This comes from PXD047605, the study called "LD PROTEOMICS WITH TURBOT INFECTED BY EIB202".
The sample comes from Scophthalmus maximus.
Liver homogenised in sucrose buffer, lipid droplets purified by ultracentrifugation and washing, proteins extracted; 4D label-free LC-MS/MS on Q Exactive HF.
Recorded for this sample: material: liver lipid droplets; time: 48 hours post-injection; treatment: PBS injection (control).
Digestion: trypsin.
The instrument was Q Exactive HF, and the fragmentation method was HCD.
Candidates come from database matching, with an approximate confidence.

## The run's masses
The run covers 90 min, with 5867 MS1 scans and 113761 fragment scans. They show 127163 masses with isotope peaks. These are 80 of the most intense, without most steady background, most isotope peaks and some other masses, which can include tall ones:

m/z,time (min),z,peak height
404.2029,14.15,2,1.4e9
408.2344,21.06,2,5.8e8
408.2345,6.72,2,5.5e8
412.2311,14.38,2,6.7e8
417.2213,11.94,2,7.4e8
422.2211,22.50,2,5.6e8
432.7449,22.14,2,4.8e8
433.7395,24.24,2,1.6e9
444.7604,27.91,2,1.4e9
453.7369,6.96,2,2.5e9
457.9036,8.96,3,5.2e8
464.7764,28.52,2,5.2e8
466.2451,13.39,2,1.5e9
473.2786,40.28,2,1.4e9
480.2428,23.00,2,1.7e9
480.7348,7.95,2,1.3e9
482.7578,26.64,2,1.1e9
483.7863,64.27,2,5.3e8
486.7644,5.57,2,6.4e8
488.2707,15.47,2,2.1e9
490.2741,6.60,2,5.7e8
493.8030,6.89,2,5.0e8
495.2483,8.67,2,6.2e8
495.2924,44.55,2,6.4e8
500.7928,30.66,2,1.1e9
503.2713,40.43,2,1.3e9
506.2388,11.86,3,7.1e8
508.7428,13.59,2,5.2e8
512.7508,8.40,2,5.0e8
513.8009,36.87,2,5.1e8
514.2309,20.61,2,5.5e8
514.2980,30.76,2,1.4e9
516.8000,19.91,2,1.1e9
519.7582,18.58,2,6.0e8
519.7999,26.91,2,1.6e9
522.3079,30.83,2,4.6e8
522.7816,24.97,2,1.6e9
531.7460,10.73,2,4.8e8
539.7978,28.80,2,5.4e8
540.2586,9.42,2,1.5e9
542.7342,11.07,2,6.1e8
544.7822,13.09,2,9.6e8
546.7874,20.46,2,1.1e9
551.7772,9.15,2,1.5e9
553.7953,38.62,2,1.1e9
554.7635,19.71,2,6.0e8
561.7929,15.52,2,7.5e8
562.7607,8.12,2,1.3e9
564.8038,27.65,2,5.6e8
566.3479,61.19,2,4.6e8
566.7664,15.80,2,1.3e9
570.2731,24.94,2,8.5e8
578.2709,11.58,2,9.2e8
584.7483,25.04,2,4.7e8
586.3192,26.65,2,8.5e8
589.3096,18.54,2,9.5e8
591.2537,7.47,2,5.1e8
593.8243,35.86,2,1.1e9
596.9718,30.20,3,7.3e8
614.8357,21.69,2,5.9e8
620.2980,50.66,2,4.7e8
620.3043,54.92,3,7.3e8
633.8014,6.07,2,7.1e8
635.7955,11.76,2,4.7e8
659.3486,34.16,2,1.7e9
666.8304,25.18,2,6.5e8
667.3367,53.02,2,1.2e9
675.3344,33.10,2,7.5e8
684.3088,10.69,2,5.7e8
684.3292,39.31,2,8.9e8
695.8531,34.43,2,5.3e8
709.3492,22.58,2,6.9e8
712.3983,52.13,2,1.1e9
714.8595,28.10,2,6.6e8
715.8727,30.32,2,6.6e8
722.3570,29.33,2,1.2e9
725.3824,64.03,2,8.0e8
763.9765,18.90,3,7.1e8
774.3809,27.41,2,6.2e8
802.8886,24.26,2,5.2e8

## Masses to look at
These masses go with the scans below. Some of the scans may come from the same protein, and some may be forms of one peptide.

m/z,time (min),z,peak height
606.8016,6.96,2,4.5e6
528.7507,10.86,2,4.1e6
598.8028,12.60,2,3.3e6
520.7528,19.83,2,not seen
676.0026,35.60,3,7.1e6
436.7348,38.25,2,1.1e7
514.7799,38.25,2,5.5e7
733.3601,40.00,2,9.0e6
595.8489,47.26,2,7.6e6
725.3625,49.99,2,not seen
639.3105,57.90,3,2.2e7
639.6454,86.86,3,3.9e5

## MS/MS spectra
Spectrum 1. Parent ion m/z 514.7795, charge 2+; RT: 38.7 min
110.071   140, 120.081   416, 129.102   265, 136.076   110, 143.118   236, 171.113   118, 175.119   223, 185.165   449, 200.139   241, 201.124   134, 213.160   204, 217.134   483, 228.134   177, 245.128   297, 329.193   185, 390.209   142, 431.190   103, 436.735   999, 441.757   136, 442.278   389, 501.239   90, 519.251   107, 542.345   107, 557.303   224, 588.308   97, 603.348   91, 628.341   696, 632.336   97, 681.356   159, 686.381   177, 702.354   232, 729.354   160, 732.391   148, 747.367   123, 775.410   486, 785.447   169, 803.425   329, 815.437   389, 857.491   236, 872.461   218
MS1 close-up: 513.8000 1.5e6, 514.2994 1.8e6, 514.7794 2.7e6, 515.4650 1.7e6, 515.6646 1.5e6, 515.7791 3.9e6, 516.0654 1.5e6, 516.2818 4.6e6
Fragment annotation:
- 175.12: y(1)
- 329.19: y(3)
- 442.28: y(4)
- 557.30: y(5)
- 628.34: y(6)
- 775.41: y(7)
- 872.46: y(8)
- 436.74: y(8)²⁺
- 129.10: a(2)
- 217.13: int. PF-CO
- 245.13: int. PF
- 431.19: int. PFAD
- 120.08: imm. F
Peptide matches: {"GVPFADIPGR": 0.99}
Protein: Carboxylic ester hydrolase (SMAX5B_015133, A0A2U9CEF5)

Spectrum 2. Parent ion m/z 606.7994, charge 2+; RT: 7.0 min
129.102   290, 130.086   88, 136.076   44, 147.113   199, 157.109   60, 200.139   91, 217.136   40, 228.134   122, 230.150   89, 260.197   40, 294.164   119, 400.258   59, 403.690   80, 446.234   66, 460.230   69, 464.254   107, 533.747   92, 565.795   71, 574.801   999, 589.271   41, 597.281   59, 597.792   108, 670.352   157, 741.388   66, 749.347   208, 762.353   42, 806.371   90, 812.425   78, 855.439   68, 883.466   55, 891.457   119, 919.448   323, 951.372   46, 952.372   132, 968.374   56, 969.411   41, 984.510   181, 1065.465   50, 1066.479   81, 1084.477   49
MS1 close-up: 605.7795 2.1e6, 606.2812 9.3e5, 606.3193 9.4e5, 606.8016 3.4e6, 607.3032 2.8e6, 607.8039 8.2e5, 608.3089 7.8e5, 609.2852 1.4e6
Fragment annotation:
- 147.11: y(1)
- 464.25: y(4)
- 294.16: b(2)
- 749.35: b(6)
- 806.37: b(7)
- 403.69: b(7)²⁺
- 919.45: b(8)
- 460.23: b(8)²⁺
- 1066.48: b(9)
- 533.75: b(9)²⁺
- 129.10: y(1)-H2O
- 130.09: y(1)-NH3
- 230.15: y(2)-CH4SO
- 400.26: y(4)-CH4SO
- 855.44: y(8)-CH4SO
- 891.46: a(8)
- 574.80: p-CH4SO²⁺
- 597.79: p-H2O²⁺
Peptide matches: {"RHPGWDGIM[Oxidation]K": 0.99}
Protein: Carboxylic ester hydrolase (SMAX5B_015133, A0A2U9CEF5)

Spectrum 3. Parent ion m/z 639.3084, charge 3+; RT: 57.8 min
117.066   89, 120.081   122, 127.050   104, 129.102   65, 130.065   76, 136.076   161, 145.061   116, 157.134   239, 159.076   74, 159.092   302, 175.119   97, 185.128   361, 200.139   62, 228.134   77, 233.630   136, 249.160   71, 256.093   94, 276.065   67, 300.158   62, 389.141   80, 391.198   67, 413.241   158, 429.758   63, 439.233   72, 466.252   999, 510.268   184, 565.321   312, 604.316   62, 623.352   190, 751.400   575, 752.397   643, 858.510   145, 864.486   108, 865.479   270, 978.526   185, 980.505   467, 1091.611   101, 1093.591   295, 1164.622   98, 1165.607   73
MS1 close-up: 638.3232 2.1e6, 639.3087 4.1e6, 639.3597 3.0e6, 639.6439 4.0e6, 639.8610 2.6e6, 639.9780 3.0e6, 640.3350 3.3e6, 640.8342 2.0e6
Fragment annotation:
- 175.12: y(1)
- 466.25: y(4)
- 233.63: y(4)²⁺
- 565.32: y(5)
- 751.40: y(6)
- 864.49: y(7)
- 978.53: y(8)
- 1091.61: y(9)
- 145.06: b(2)
- 127.05: b(2)-H2O
- 256.09: b(3)-H2O
- 117.07: a(2)
- 200.14: int. LN-CO
- 228.13: int. LN
- 276.07: int. DC[Carbamidomethyl]
- 391.20: int. YLN
- 136.08: imm. Y
- 159.09: imm. W
Peptide matches: {"GSEDC[Carbamidomethyl]LYLNIWVPHGR": 0.99}
Protein: Carboxylic ester hydrolase (SMAX5B_015133, A0A2U9CEF5)
Probable co-eluting peptide: LALDLEIATYR, 2+, precursor 639.36. Ions: b(2) 185.13, b(4) 413.24, y(3) 439.23, y(4) 510.27, y(5) 623.35, y(6) 752.40, y(7) 865.48, y(8) 980.51, y(9) 1093.59, y(10) 1164.62

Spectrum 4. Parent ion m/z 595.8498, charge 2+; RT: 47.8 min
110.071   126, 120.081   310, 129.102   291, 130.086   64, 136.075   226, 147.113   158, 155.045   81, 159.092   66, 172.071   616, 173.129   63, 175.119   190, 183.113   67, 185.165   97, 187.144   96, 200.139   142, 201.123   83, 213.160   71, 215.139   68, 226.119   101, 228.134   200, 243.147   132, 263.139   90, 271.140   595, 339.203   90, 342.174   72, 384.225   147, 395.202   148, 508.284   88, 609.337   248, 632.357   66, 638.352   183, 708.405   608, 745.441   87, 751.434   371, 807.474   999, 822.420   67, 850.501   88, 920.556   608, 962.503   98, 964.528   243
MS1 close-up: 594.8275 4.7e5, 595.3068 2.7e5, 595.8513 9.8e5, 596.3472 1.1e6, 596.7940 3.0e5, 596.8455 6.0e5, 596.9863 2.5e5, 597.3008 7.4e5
Fragment annotation:
- 175.12: y(1)
- 395.20: y(3)
- 508.28: y(4)
- 609.34: y(5)
- 708.41: y(6)
- 807.47: y(7)
- 920.56: y(8)
- 172.07: b(2)
- 271.14: b(3)
- 384.23: b(4)
- 155.05: b(2)-NH3
- 243.15: a(3)
- 173.13: int. VT-CO
- 183.11: int. VT-H2O
- 185.17: int. VI-CO
- 187.14: int. TL-CO
- 201.12: int. VT
- 213.16: int. VI
- 215.14: int. TL
- 136.08: imm. Y
Peptide matches: {"GNVIVVTLGYR": 0.99}
Protein: Carboxylic ester hydrolase (SMAX5B_015133, A0A2U9CEF5)

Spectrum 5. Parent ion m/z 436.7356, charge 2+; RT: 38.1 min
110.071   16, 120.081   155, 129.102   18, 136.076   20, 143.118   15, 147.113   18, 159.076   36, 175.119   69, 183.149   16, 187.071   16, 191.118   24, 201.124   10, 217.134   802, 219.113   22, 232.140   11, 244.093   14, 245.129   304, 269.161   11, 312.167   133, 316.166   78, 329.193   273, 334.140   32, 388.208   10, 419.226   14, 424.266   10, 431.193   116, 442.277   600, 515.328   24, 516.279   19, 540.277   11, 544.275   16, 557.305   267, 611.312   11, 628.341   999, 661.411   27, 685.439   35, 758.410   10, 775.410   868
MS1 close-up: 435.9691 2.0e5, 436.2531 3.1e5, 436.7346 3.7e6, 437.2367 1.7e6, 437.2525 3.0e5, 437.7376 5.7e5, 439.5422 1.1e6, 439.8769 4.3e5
Relative to scan 1, this peptide measures about 156.09 Da lighter. The two peak together, so the shorter may have broken off the longer in the ion source. Recurring here: scan 1's y(1), y(3), y(4), y(5), y(6) and y(7).
Fragment annotation:
- 175.12: y(1)
- 232.14: y(2)
- 329.19: y(3)
- 442.28: y(4)
- 557.31: y(5)
- 628.34: y(6)
- 775.41: y(7)
- 388.21: y(7)²⁺
- 245.13: b(2)
- 316.17: b(3)
- 431.19: b(4)
- 544.28: b(5)
- 312.17: y(3)-NH3
- 424.27: y(4)-H2O
- 540.28: y(5)-NH3
- 611.31: y(6)-NH3
- 217.13: a(2)
- 516.28: a(5)
- 159.08: int. AD-CO
- 187.07: int. AD
- 191.12: int. FA-CO
- 219.11: int. FA
- 334.14: int. FAD
- 120.08: imm. F
Peptide matches: {"PFADIPGR": 0.99}
Protein: Carboxylic ester hydrolase (SMAX5B_015133, A0A2U9CEF5)

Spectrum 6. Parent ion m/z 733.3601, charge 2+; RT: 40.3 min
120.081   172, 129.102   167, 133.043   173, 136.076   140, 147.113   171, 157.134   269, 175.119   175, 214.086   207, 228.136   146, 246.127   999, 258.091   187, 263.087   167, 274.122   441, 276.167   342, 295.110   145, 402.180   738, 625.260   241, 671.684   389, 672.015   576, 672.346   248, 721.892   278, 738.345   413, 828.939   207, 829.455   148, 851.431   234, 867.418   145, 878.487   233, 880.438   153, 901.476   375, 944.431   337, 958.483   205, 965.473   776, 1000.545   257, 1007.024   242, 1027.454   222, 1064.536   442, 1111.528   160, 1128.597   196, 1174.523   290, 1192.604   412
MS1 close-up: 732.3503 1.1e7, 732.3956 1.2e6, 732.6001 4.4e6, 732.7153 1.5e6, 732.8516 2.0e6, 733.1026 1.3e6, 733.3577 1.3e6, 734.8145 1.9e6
Fragment annotation:
- 175.12: y(1)
- 276.17: y(2)
- 625.26: y(5)
- 738.35: y(6)
- 851.43: y(7)
- 965.47: y(8)
- 1064.54: y(9)
- 1192.60: y(10)
- 274.12: b(2)
- 402.18: b(3)
- 901.48: y(8)-CH4SO
- 1000.55: y(9)-CH4SO
- 1128.60: y(10)-CH4SO
- 133.04: a(1)
- 246.13: a(2)
- 228.14: int. QV
Peptide matches: {"C[Carbamidomethyl]LQVNLLM[Oxidation]SDTR": 0.99}
Protein: Carboxylic ester hydrolase (SMAX5B_015133, A0A2U9CEF5)

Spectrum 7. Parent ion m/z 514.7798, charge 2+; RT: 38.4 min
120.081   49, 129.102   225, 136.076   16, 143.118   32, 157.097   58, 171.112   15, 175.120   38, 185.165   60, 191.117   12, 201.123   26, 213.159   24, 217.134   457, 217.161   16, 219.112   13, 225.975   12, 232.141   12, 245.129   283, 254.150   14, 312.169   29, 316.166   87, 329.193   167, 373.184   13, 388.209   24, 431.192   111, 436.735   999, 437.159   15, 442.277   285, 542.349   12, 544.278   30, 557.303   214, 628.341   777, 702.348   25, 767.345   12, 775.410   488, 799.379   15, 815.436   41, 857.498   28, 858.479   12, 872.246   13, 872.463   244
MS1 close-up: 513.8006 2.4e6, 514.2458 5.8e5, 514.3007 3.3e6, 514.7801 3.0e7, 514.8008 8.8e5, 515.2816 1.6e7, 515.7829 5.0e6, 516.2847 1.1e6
Same precursor as scan 1 and at about the same time. Shared peaks include scan 1's y(1), y(3), y(4), y(5), y(6), y(7), y(8) and y(8)²⁺.
Fragment annotation:
- 175.12: y(1)
- 232.14: y(2)
- 329.19: y(3)
- 442.28: y(4)
- 557.30: y(5)
- 628.34: y(6)
- 775.41: y(7)
- 388.21: y(7)²⁺
- 872.46: y(8)
- 436.74: y(8)²⁺
- 157.10: b(2)
- 254.15: b(3)
- 312.17: y(3)-NH3
- 129.10: a(2)
- 191.12: int. FA-CO
- 217.13: int. PF-CO
- 219.11: int. FA
- 245.13: int. PF
- 316.17: int. PFA
- 431.19: int. PFAD
- 544.28: int. PFADI
- 120.08: imm. F
Peptide matches: {"GVPFADIPGR": 0.99}
Protein: Carboxylic ester hydrolase (SMAX5B_015133, A0A2U9CEF5)

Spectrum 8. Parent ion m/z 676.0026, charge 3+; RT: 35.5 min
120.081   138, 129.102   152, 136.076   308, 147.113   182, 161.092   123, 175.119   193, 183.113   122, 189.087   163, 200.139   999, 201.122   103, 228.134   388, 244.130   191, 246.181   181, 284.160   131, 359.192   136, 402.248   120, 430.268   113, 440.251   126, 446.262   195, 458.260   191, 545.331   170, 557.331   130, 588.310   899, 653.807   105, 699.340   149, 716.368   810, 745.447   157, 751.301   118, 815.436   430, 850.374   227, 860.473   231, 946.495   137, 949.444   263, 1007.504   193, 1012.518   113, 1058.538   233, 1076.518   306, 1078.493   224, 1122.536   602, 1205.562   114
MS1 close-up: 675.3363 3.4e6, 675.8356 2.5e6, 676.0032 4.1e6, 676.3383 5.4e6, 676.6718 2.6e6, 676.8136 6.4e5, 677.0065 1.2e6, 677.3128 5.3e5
Fragment annotation:
- 175.12: y(1)
- 402.25: y(3)
- 588.31: y(5)
- 716.37: y(6)
- 815.44: y(7)
- 1076.52: y(10)
- 1205.56: y(11)
- 653.81: y(12)²⁺
- 189.09: b(2)
- 359.19: b(4)
- 458.26: b(5)
- 557.33: b(6)
- 1007.50: b(10)
- 699.34: y(6)-NH3
- 1012.52: y(10)-CH4SO
- 284.16: b(3)-H2O
- 440.25: b(5)-H2O
- 161.09: a(2)
- 430.27: a(5)
- 183.11: int. SL-H2O
- 200.14: int. VQ-CO
- 201.12: int. SL
- 228.13: int. VQ
- 136.08: imm. Y
Peptide matches: {"TSLGVVYTEGGM[Oxidation]VQGENIR": 0.99}
Protein: Carboxylic ester hydrolase (SMAX5B_015133, A0A2U9CEF5)

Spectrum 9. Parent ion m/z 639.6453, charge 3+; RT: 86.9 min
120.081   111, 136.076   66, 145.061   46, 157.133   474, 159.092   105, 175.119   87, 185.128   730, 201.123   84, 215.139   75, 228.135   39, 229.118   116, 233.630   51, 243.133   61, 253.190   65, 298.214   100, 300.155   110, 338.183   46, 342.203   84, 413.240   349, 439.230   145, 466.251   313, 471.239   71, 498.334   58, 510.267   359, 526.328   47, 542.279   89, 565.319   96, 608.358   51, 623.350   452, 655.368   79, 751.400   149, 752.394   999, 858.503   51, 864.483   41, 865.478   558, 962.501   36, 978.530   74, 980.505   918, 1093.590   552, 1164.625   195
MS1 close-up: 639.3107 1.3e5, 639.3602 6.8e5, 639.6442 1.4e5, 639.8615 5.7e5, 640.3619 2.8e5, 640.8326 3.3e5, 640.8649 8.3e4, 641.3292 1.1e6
Fragment annotation:
- 175.12: y(1)
- 466.25: y(4)
- 233.63: y(4)²⁺
- 565.32: y(5)
- 751.40: y(6)
- 864.48: y(7)
- 978.53: y(8)
- 145.06: b(2)
- 136.08: imm. Y
- 159.09: imm. W
Peptide matches: {"GSEDC[Carbamidomethyl]LYLNIWVPHGR at M+1": 0.90}
Protein: Carboxylic ester hydrolase (SMAX5B_015133, A0A2U9CEF5)

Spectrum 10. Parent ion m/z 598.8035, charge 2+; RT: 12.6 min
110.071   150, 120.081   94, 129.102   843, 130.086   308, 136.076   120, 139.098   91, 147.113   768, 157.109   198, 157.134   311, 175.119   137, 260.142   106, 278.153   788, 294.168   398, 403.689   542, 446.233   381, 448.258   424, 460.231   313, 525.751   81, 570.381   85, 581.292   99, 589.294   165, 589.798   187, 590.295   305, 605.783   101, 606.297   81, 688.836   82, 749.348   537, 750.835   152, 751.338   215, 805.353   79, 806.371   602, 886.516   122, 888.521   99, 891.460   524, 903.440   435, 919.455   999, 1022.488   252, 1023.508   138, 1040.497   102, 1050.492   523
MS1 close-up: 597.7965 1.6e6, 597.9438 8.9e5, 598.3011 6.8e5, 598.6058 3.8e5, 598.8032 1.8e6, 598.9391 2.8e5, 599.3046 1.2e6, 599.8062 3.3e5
Against scan 2, this peptide measures about 15.99 Da lighter. Shared peaks include scan 2's b(2), b(6), b(7), b(7)²⁺, b(8), b(8)²⁺ and y(1). Moved by the same mass, divided by the ion's charge: scan 2's b(9) to 1050.49, b(9)²⁺ to 525.75, y(4) to 448.26.
Fragment annotation:
- 147.11: y(1)
- 278.15: y(2)
- 448.26: y(4)
- 903.44: y(8)
- 1040.50: y(9)
- 294.17: b(2)
- 749.35: b(6)
- 806.37: b(7)
- 403.69: b(7)²⁺
- 919.46: b(8)
- 460.23: b(8)²⁺
- 1050.49: b(9)
- 525.75: b(9)²⁺
- 129.10: y(1)-H2O
- 130.09: y(1)-NH3
- 260.14: y(2)-H2O
- 1022.49: y(9)-H2O
- 891.46: a(8)
- 589.80: p-H2O²⁺
- 590.30: p-NH3²⁺
- 110.07: imm. H
Peptide matches: {"RHPGWDGIMK": 0.99}
Protein: Carboxylic ester hydrolase (SMAX5B_015133, A0A2U9CEF5)

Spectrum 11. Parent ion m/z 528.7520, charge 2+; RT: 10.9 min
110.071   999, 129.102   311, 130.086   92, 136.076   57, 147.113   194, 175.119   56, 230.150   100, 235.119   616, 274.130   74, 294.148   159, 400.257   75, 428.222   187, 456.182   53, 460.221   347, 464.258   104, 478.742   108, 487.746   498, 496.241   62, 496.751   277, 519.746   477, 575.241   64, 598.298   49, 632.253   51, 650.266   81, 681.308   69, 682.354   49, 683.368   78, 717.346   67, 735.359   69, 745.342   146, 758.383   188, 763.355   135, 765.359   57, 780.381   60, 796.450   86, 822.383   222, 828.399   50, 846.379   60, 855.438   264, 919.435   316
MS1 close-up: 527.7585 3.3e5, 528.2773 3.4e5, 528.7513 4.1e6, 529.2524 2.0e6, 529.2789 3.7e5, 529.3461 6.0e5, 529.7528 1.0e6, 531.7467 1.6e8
Compared with scan 2, this peptide measures about 156.09 Da lighter. Recurring here: that scan's y(1) and y(4). Shifted by that mass: scan 2's b(7) to 650.27 (b(6) here), b(8) to 763.36 (b(7) here).
Fragment annotation:
- 147.11: y(1)
- 294.15: y(2)
- 464.26: y(4)
- 765.36: y(6)
- 822.38: y(7)
- 919.44: y(8)
- 460.22: y(8)²⁺
- 235.12: b(2)
- 650.27: b(6)
- 763.36: b(7)
- 129.10: y(1)-H2O
- 130.09: y(1)-NH3
- 230.15: y(2)-CH4SO
- 400.26: y(4)-CH4SO
- 758.38: y(7)-CH4SO
- 855.44: y(8)-CH4SO
- 428.22: y(8)-CH4SO²⁺
- 274.13: b(3)-H2O
- 575.24: b(5)-H2O
- 632.25: b(6)-H2O
- 745.34: b(7)-H2O
- 735.36: a(7)
- 496.75: p-CH4SO²⁺
- 519.75: p-H2O²⁺
- 110.07: imm. H
Peptide matches: {"HPGWDGIM[Oxidation]K": 0.99}
Protein: Carboxylic ester hydrolase (SMAX5B_015133, A0A2U9CEF5)

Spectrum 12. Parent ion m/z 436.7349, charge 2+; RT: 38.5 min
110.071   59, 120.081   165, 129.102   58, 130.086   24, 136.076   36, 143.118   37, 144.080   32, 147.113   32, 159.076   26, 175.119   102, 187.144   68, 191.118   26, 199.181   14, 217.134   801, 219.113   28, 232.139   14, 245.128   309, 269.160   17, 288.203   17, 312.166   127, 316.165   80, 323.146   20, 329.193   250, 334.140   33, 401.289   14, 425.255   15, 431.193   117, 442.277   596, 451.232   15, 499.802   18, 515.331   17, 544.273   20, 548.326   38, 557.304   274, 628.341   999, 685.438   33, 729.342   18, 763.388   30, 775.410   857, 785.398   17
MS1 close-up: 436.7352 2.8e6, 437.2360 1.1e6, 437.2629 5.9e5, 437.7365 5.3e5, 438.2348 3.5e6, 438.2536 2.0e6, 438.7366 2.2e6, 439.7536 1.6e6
Same precursor as scan 5 and at about the same time. Shared peaks include that scan's b(5), y(1), y(2), y(3), y(4), y(5), y(6) and y(7).
Fragment annotation:
- 175.12: y(1)
- 232.14: y(2)
- 329.19: y(3)
- 442.28: y(4)
- 557.30: y(5)
- 628.34: y(6)
- 775.41: y(7)
- 245.13: b(2)
- 316.17: b(3)
- 431.19: b(4)
- 544.27: b(5)
- 312.17: y(3)-NH3
- 425.26: y(4)-NH3
- 217.13: a(2)
- 191.12: int. FA-CO
- 219.11: int. FA
- 334.14: int. FAD
- 120.08: imm. F
Peptide matches: {"PFADIPGR": 0.99}
Protein: Carboxylic ester hydrolase (SMAX5B_015133, A0A2U9CEF5)

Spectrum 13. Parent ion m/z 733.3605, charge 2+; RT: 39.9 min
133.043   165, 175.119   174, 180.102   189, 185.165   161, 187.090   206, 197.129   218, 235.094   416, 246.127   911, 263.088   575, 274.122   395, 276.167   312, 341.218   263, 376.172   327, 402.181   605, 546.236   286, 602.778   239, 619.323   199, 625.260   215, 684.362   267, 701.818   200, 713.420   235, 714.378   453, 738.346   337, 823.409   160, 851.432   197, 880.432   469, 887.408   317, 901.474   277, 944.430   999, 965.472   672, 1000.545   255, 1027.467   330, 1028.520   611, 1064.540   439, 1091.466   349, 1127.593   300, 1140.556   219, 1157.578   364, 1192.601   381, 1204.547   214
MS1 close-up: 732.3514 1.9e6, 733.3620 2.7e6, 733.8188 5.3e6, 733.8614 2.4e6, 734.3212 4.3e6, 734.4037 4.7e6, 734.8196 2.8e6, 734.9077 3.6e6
The same precursor as scan 6 and at about the same time. The peaks in common include that scan's y(1), y(2), y(5), y(6), y(7), y(8), y(9) and y(10).
Fragment annotation:
- 175.12: y(1)
- 276.17: y(2)
- 625.26: y(5)
- 738.35: y(6)
- 851.43: y(7)
- 965.47: y(8)
- 1064.54: y(9)
- 1192.60: y(10)
- 274.12: b(2)
- 402.18: b(3)
- 901.47: y(8)-CH4SO
- 1000.55: y(9)-CH4SO
- 133.04: a(1)
- 246.13: a(2)
- 341.22: int. LQV
Peptide matches: {"C[Carbamidomethyl]LQVNLLM[Oxidation]SDTR": 0.99}
Protein: Carboxylic ester hydrolase (SMAX5B_015133, A0A2U9CEF5)
Probable co-eluting peptide: MMLM[Oxidation]GPM[Oxidation]TGFYR, 2+, precursor 733.82. Ions: b(2) 263.09, b(3) 376.17, y(7) 887.41, y(8) 944.43, y(9) 1091.47, y(10) 1204.55

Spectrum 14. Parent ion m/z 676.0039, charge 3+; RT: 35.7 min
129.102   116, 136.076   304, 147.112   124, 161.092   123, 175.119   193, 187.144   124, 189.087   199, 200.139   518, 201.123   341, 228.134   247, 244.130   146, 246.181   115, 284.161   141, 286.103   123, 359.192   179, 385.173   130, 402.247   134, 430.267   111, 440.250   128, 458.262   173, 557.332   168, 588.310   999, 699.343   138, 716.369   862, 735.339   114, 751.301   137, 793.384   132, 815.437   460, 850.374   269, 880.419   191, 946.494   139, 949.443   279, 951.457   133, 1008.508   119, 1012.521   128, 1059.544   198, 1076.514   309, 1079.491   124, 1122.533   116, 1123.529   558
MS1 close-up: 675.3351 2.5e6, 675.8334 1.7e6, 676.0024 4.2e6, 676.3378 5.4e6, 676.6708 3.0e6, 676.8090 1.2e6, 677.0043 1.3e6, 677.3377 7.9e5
The same precursor as scan 8 and at about the same time. The peaks in common include that scan's b(5), b(6), y(1), y(3), y(5), y(6), y(7) and y(10).
Fragment annotation:
- 175.12: y(1)
- 402.25: y(3)
- 588.31: y(5)
- 716.37: y(6)
- 815.44: y(7)
- 1076.51: y(10)
- 735.34: y(13)²⁺
- 189.09: b(2)
- 359.19: b(4)
- 458.26: b(5)
- 557.33: b(6)
- 699.34: y(6)-NH3
- 1012.52: y(10)-CH4SO
- 284.16: b(3)-H2O
- 440.25: b(5)-H2O
- 161.09: a(2)
- 430.27: a(5)
- 200.14: int. VQ-CO
- 201.12: int. SL
- 228.13: int. VQ
- 136.08: imm. Y
Peptide matches: {"TSLGVVYTEGGM[Oxidation]VQGENIR": 0.99}
Protein: Carboxylic ester hydrolase (SMAX5B_015133, A0A2U9CEF5)

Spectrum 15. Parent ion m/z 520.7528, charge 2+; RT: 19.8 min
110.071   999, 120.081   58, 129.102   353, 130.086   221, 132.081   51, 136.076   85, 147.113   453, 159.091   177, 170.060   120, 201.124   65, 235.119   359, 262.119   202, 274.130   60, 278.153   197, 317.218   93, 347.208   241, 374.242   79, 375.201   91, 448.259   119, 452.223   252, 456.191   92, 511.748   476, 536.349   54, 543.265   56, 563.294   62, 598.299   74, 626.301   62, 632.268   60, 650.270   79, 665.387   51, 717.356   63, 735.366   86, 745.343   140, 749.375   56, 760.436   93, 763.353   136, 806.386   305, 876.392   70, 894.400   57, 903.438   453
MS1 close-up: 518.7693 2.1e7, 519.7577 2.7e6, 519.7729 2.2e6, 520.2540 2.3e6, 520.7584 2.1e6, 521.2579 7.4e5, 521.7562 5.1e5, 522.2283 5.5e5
Compared with scan 11, the neutral mass is about 16.00 Da lighter. Recurring here: that scan's b(2), b(6), b(7) and y(1). Moved by the same mass, divided by the ion's charge: scan 11's y(2) to 278.15, y(4) to 448.26, y(7) to 806.39, y(8) to 903.44, y(8)²⁺ to 452.22.
Fragment annotation:
- 147.11: y(1)
- 278.15: y(2)
- 448.26: y(4)
- 806.39: y(7)
- 903.44: y(8)
- 452.22: y(8)²⁺
- 235.12: b(2)
- 650.27: b(6)
- 763.35: b(7)
- 894.40: b(8)
- 129.10: y(1)-H2O
- 130.09: y(1)-NH3
- 274.13: b(3)-H2O
- 745.34: b(7)-H2O
- 511.75: p-H2O²⁺
- 456.19: int. PGWD
- 110.07: imm. H
- 159.09: imm. W
Peptide matches: {"HPGWDGIMK": 0.99}
Protein: Carboxylic ester hydrolase (SMAX5B_015133, A0A2U9CEF5)

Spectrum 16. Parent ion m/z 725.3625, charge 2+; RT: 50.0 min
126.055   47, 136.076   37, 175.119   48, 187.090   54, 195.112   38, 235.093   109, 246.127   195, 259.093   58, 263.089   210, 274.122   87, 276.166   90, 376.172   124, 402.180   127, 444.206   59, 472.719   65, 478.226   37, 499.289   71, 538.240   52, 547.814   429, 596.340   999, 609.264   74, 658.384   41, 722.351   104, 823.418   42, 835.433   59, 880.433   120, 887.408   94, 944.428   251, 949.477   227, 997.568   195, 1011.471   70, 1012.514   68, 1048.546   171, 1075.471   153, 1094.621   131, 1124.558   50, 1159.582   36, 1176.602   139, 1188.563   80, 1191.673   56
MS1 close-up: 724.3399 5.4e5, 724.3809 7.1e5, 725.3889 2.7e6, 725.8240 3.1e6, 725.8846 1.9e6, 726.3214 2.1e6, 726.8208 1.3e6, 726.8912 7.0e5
Against scan 6, the neutral mass is about 16.00 Da lighter. Shared peaks include scan 6's b(2), b(3), y(1) and y(2). Shifted by that mass: scan 6's y(5) to 609.26, y(6) to 722.35, y(7) to 835.43, y(8) to 949.48, y(9) to 1048.55.
Fragment annotation:
- 175.12: y(1)
- 276.17: y(2)
- 478.23: y(4)
- 609.26: y(5)
- 722.35: y(6)
- 835.43: y(7)
- 949.48: y(8)
- 1048.55: y(9)
- 1176.60: y(10)
- 274.12: b(2)
- 402.18: b(3)
- 1159.58: y(10)-NH3
- 246.13: a(2)
Peptide matches: {"C[Carbamidomethyl]LQVNLLMSDTR": 0.99}
Protein: Carboxylic ester hydrolase (SMAX5B_015133, A0A2U9CEF5)
Probable co-eluting peptide: EEPPPEIAAEVLR, 2+, precursor 725.38. Ions: b(2) 259.09, y(6) 658.38, y(9) 997.57, y(10) 1094.62, y(11) 1191.67

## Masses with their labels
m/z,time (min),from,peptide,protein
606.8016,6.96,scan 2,RHPGWDGIM[Oxidation]K,Carboxylic ester hydrolase (A0A2U9CEF5)
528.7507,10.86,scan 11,HPGWDGIM[Oxidation]K,Carboxylic ester hydrolase (A0A2U9CEF5)
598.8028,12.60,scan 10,RHPGWDGIMK,Carboxylic ester hydrolase (A0A2U9CEF5)
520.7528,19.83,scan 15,HPGWDGIMK,Carboxylic ester hydrolase (A0A2U9CEF5)
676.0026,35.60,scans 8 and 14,TSLGVVYTEGGM[Oxidation]VQGENIR,Carboxylic ester hydrolase (A0A2U9CEF5)
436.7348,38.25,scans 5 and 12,PFADIPGR,Carboxylic ester hydrolase (A0A2U9CEF5)
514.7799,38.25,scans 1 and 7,GVPFADIPGR,Carboxylic ester hydrolase (A0A2U9CEF5)
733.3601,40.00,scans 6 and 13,C[Carbamidomethyl]LQVNLLM[Oxidation]SDTR,Carboxylic ester hydrolase (A0A2U9CEF5)
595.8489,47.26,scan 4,GNVIVVTLGYR,Carboxylic ester hydrolase (A0A2U9CEF5)
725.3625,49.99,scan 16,C[Carbamidomethyl]LQVNLLMSDTR,Carboxylic ester hydrolase (A0A2U9CEF5)
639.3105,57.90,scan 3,GSEDC[Carbamidomethyl]LYLNIWVPHGR,Carboxylic ester hydrolase (A0A2U9CEF5)
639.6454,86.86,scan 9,GSEDC[Carbamidomethyl]LYLNIWVPHGR at M+1,Carboxylic ester hydrolase (A0A2U9CEF5)

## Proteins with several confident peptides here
- Scans 1, 2, 3, 4, 5, 6, 7, 8, 9, 10, 11, 12, 13, 14, 15 and 16: 8 peptides of Carboxylic ester hydrolase (SMAX5B_015133, A0A2U9CEF5). These scans cover residues 44-62, 74-83, 89-98, 106-133 and 175-185 of its 579 residues.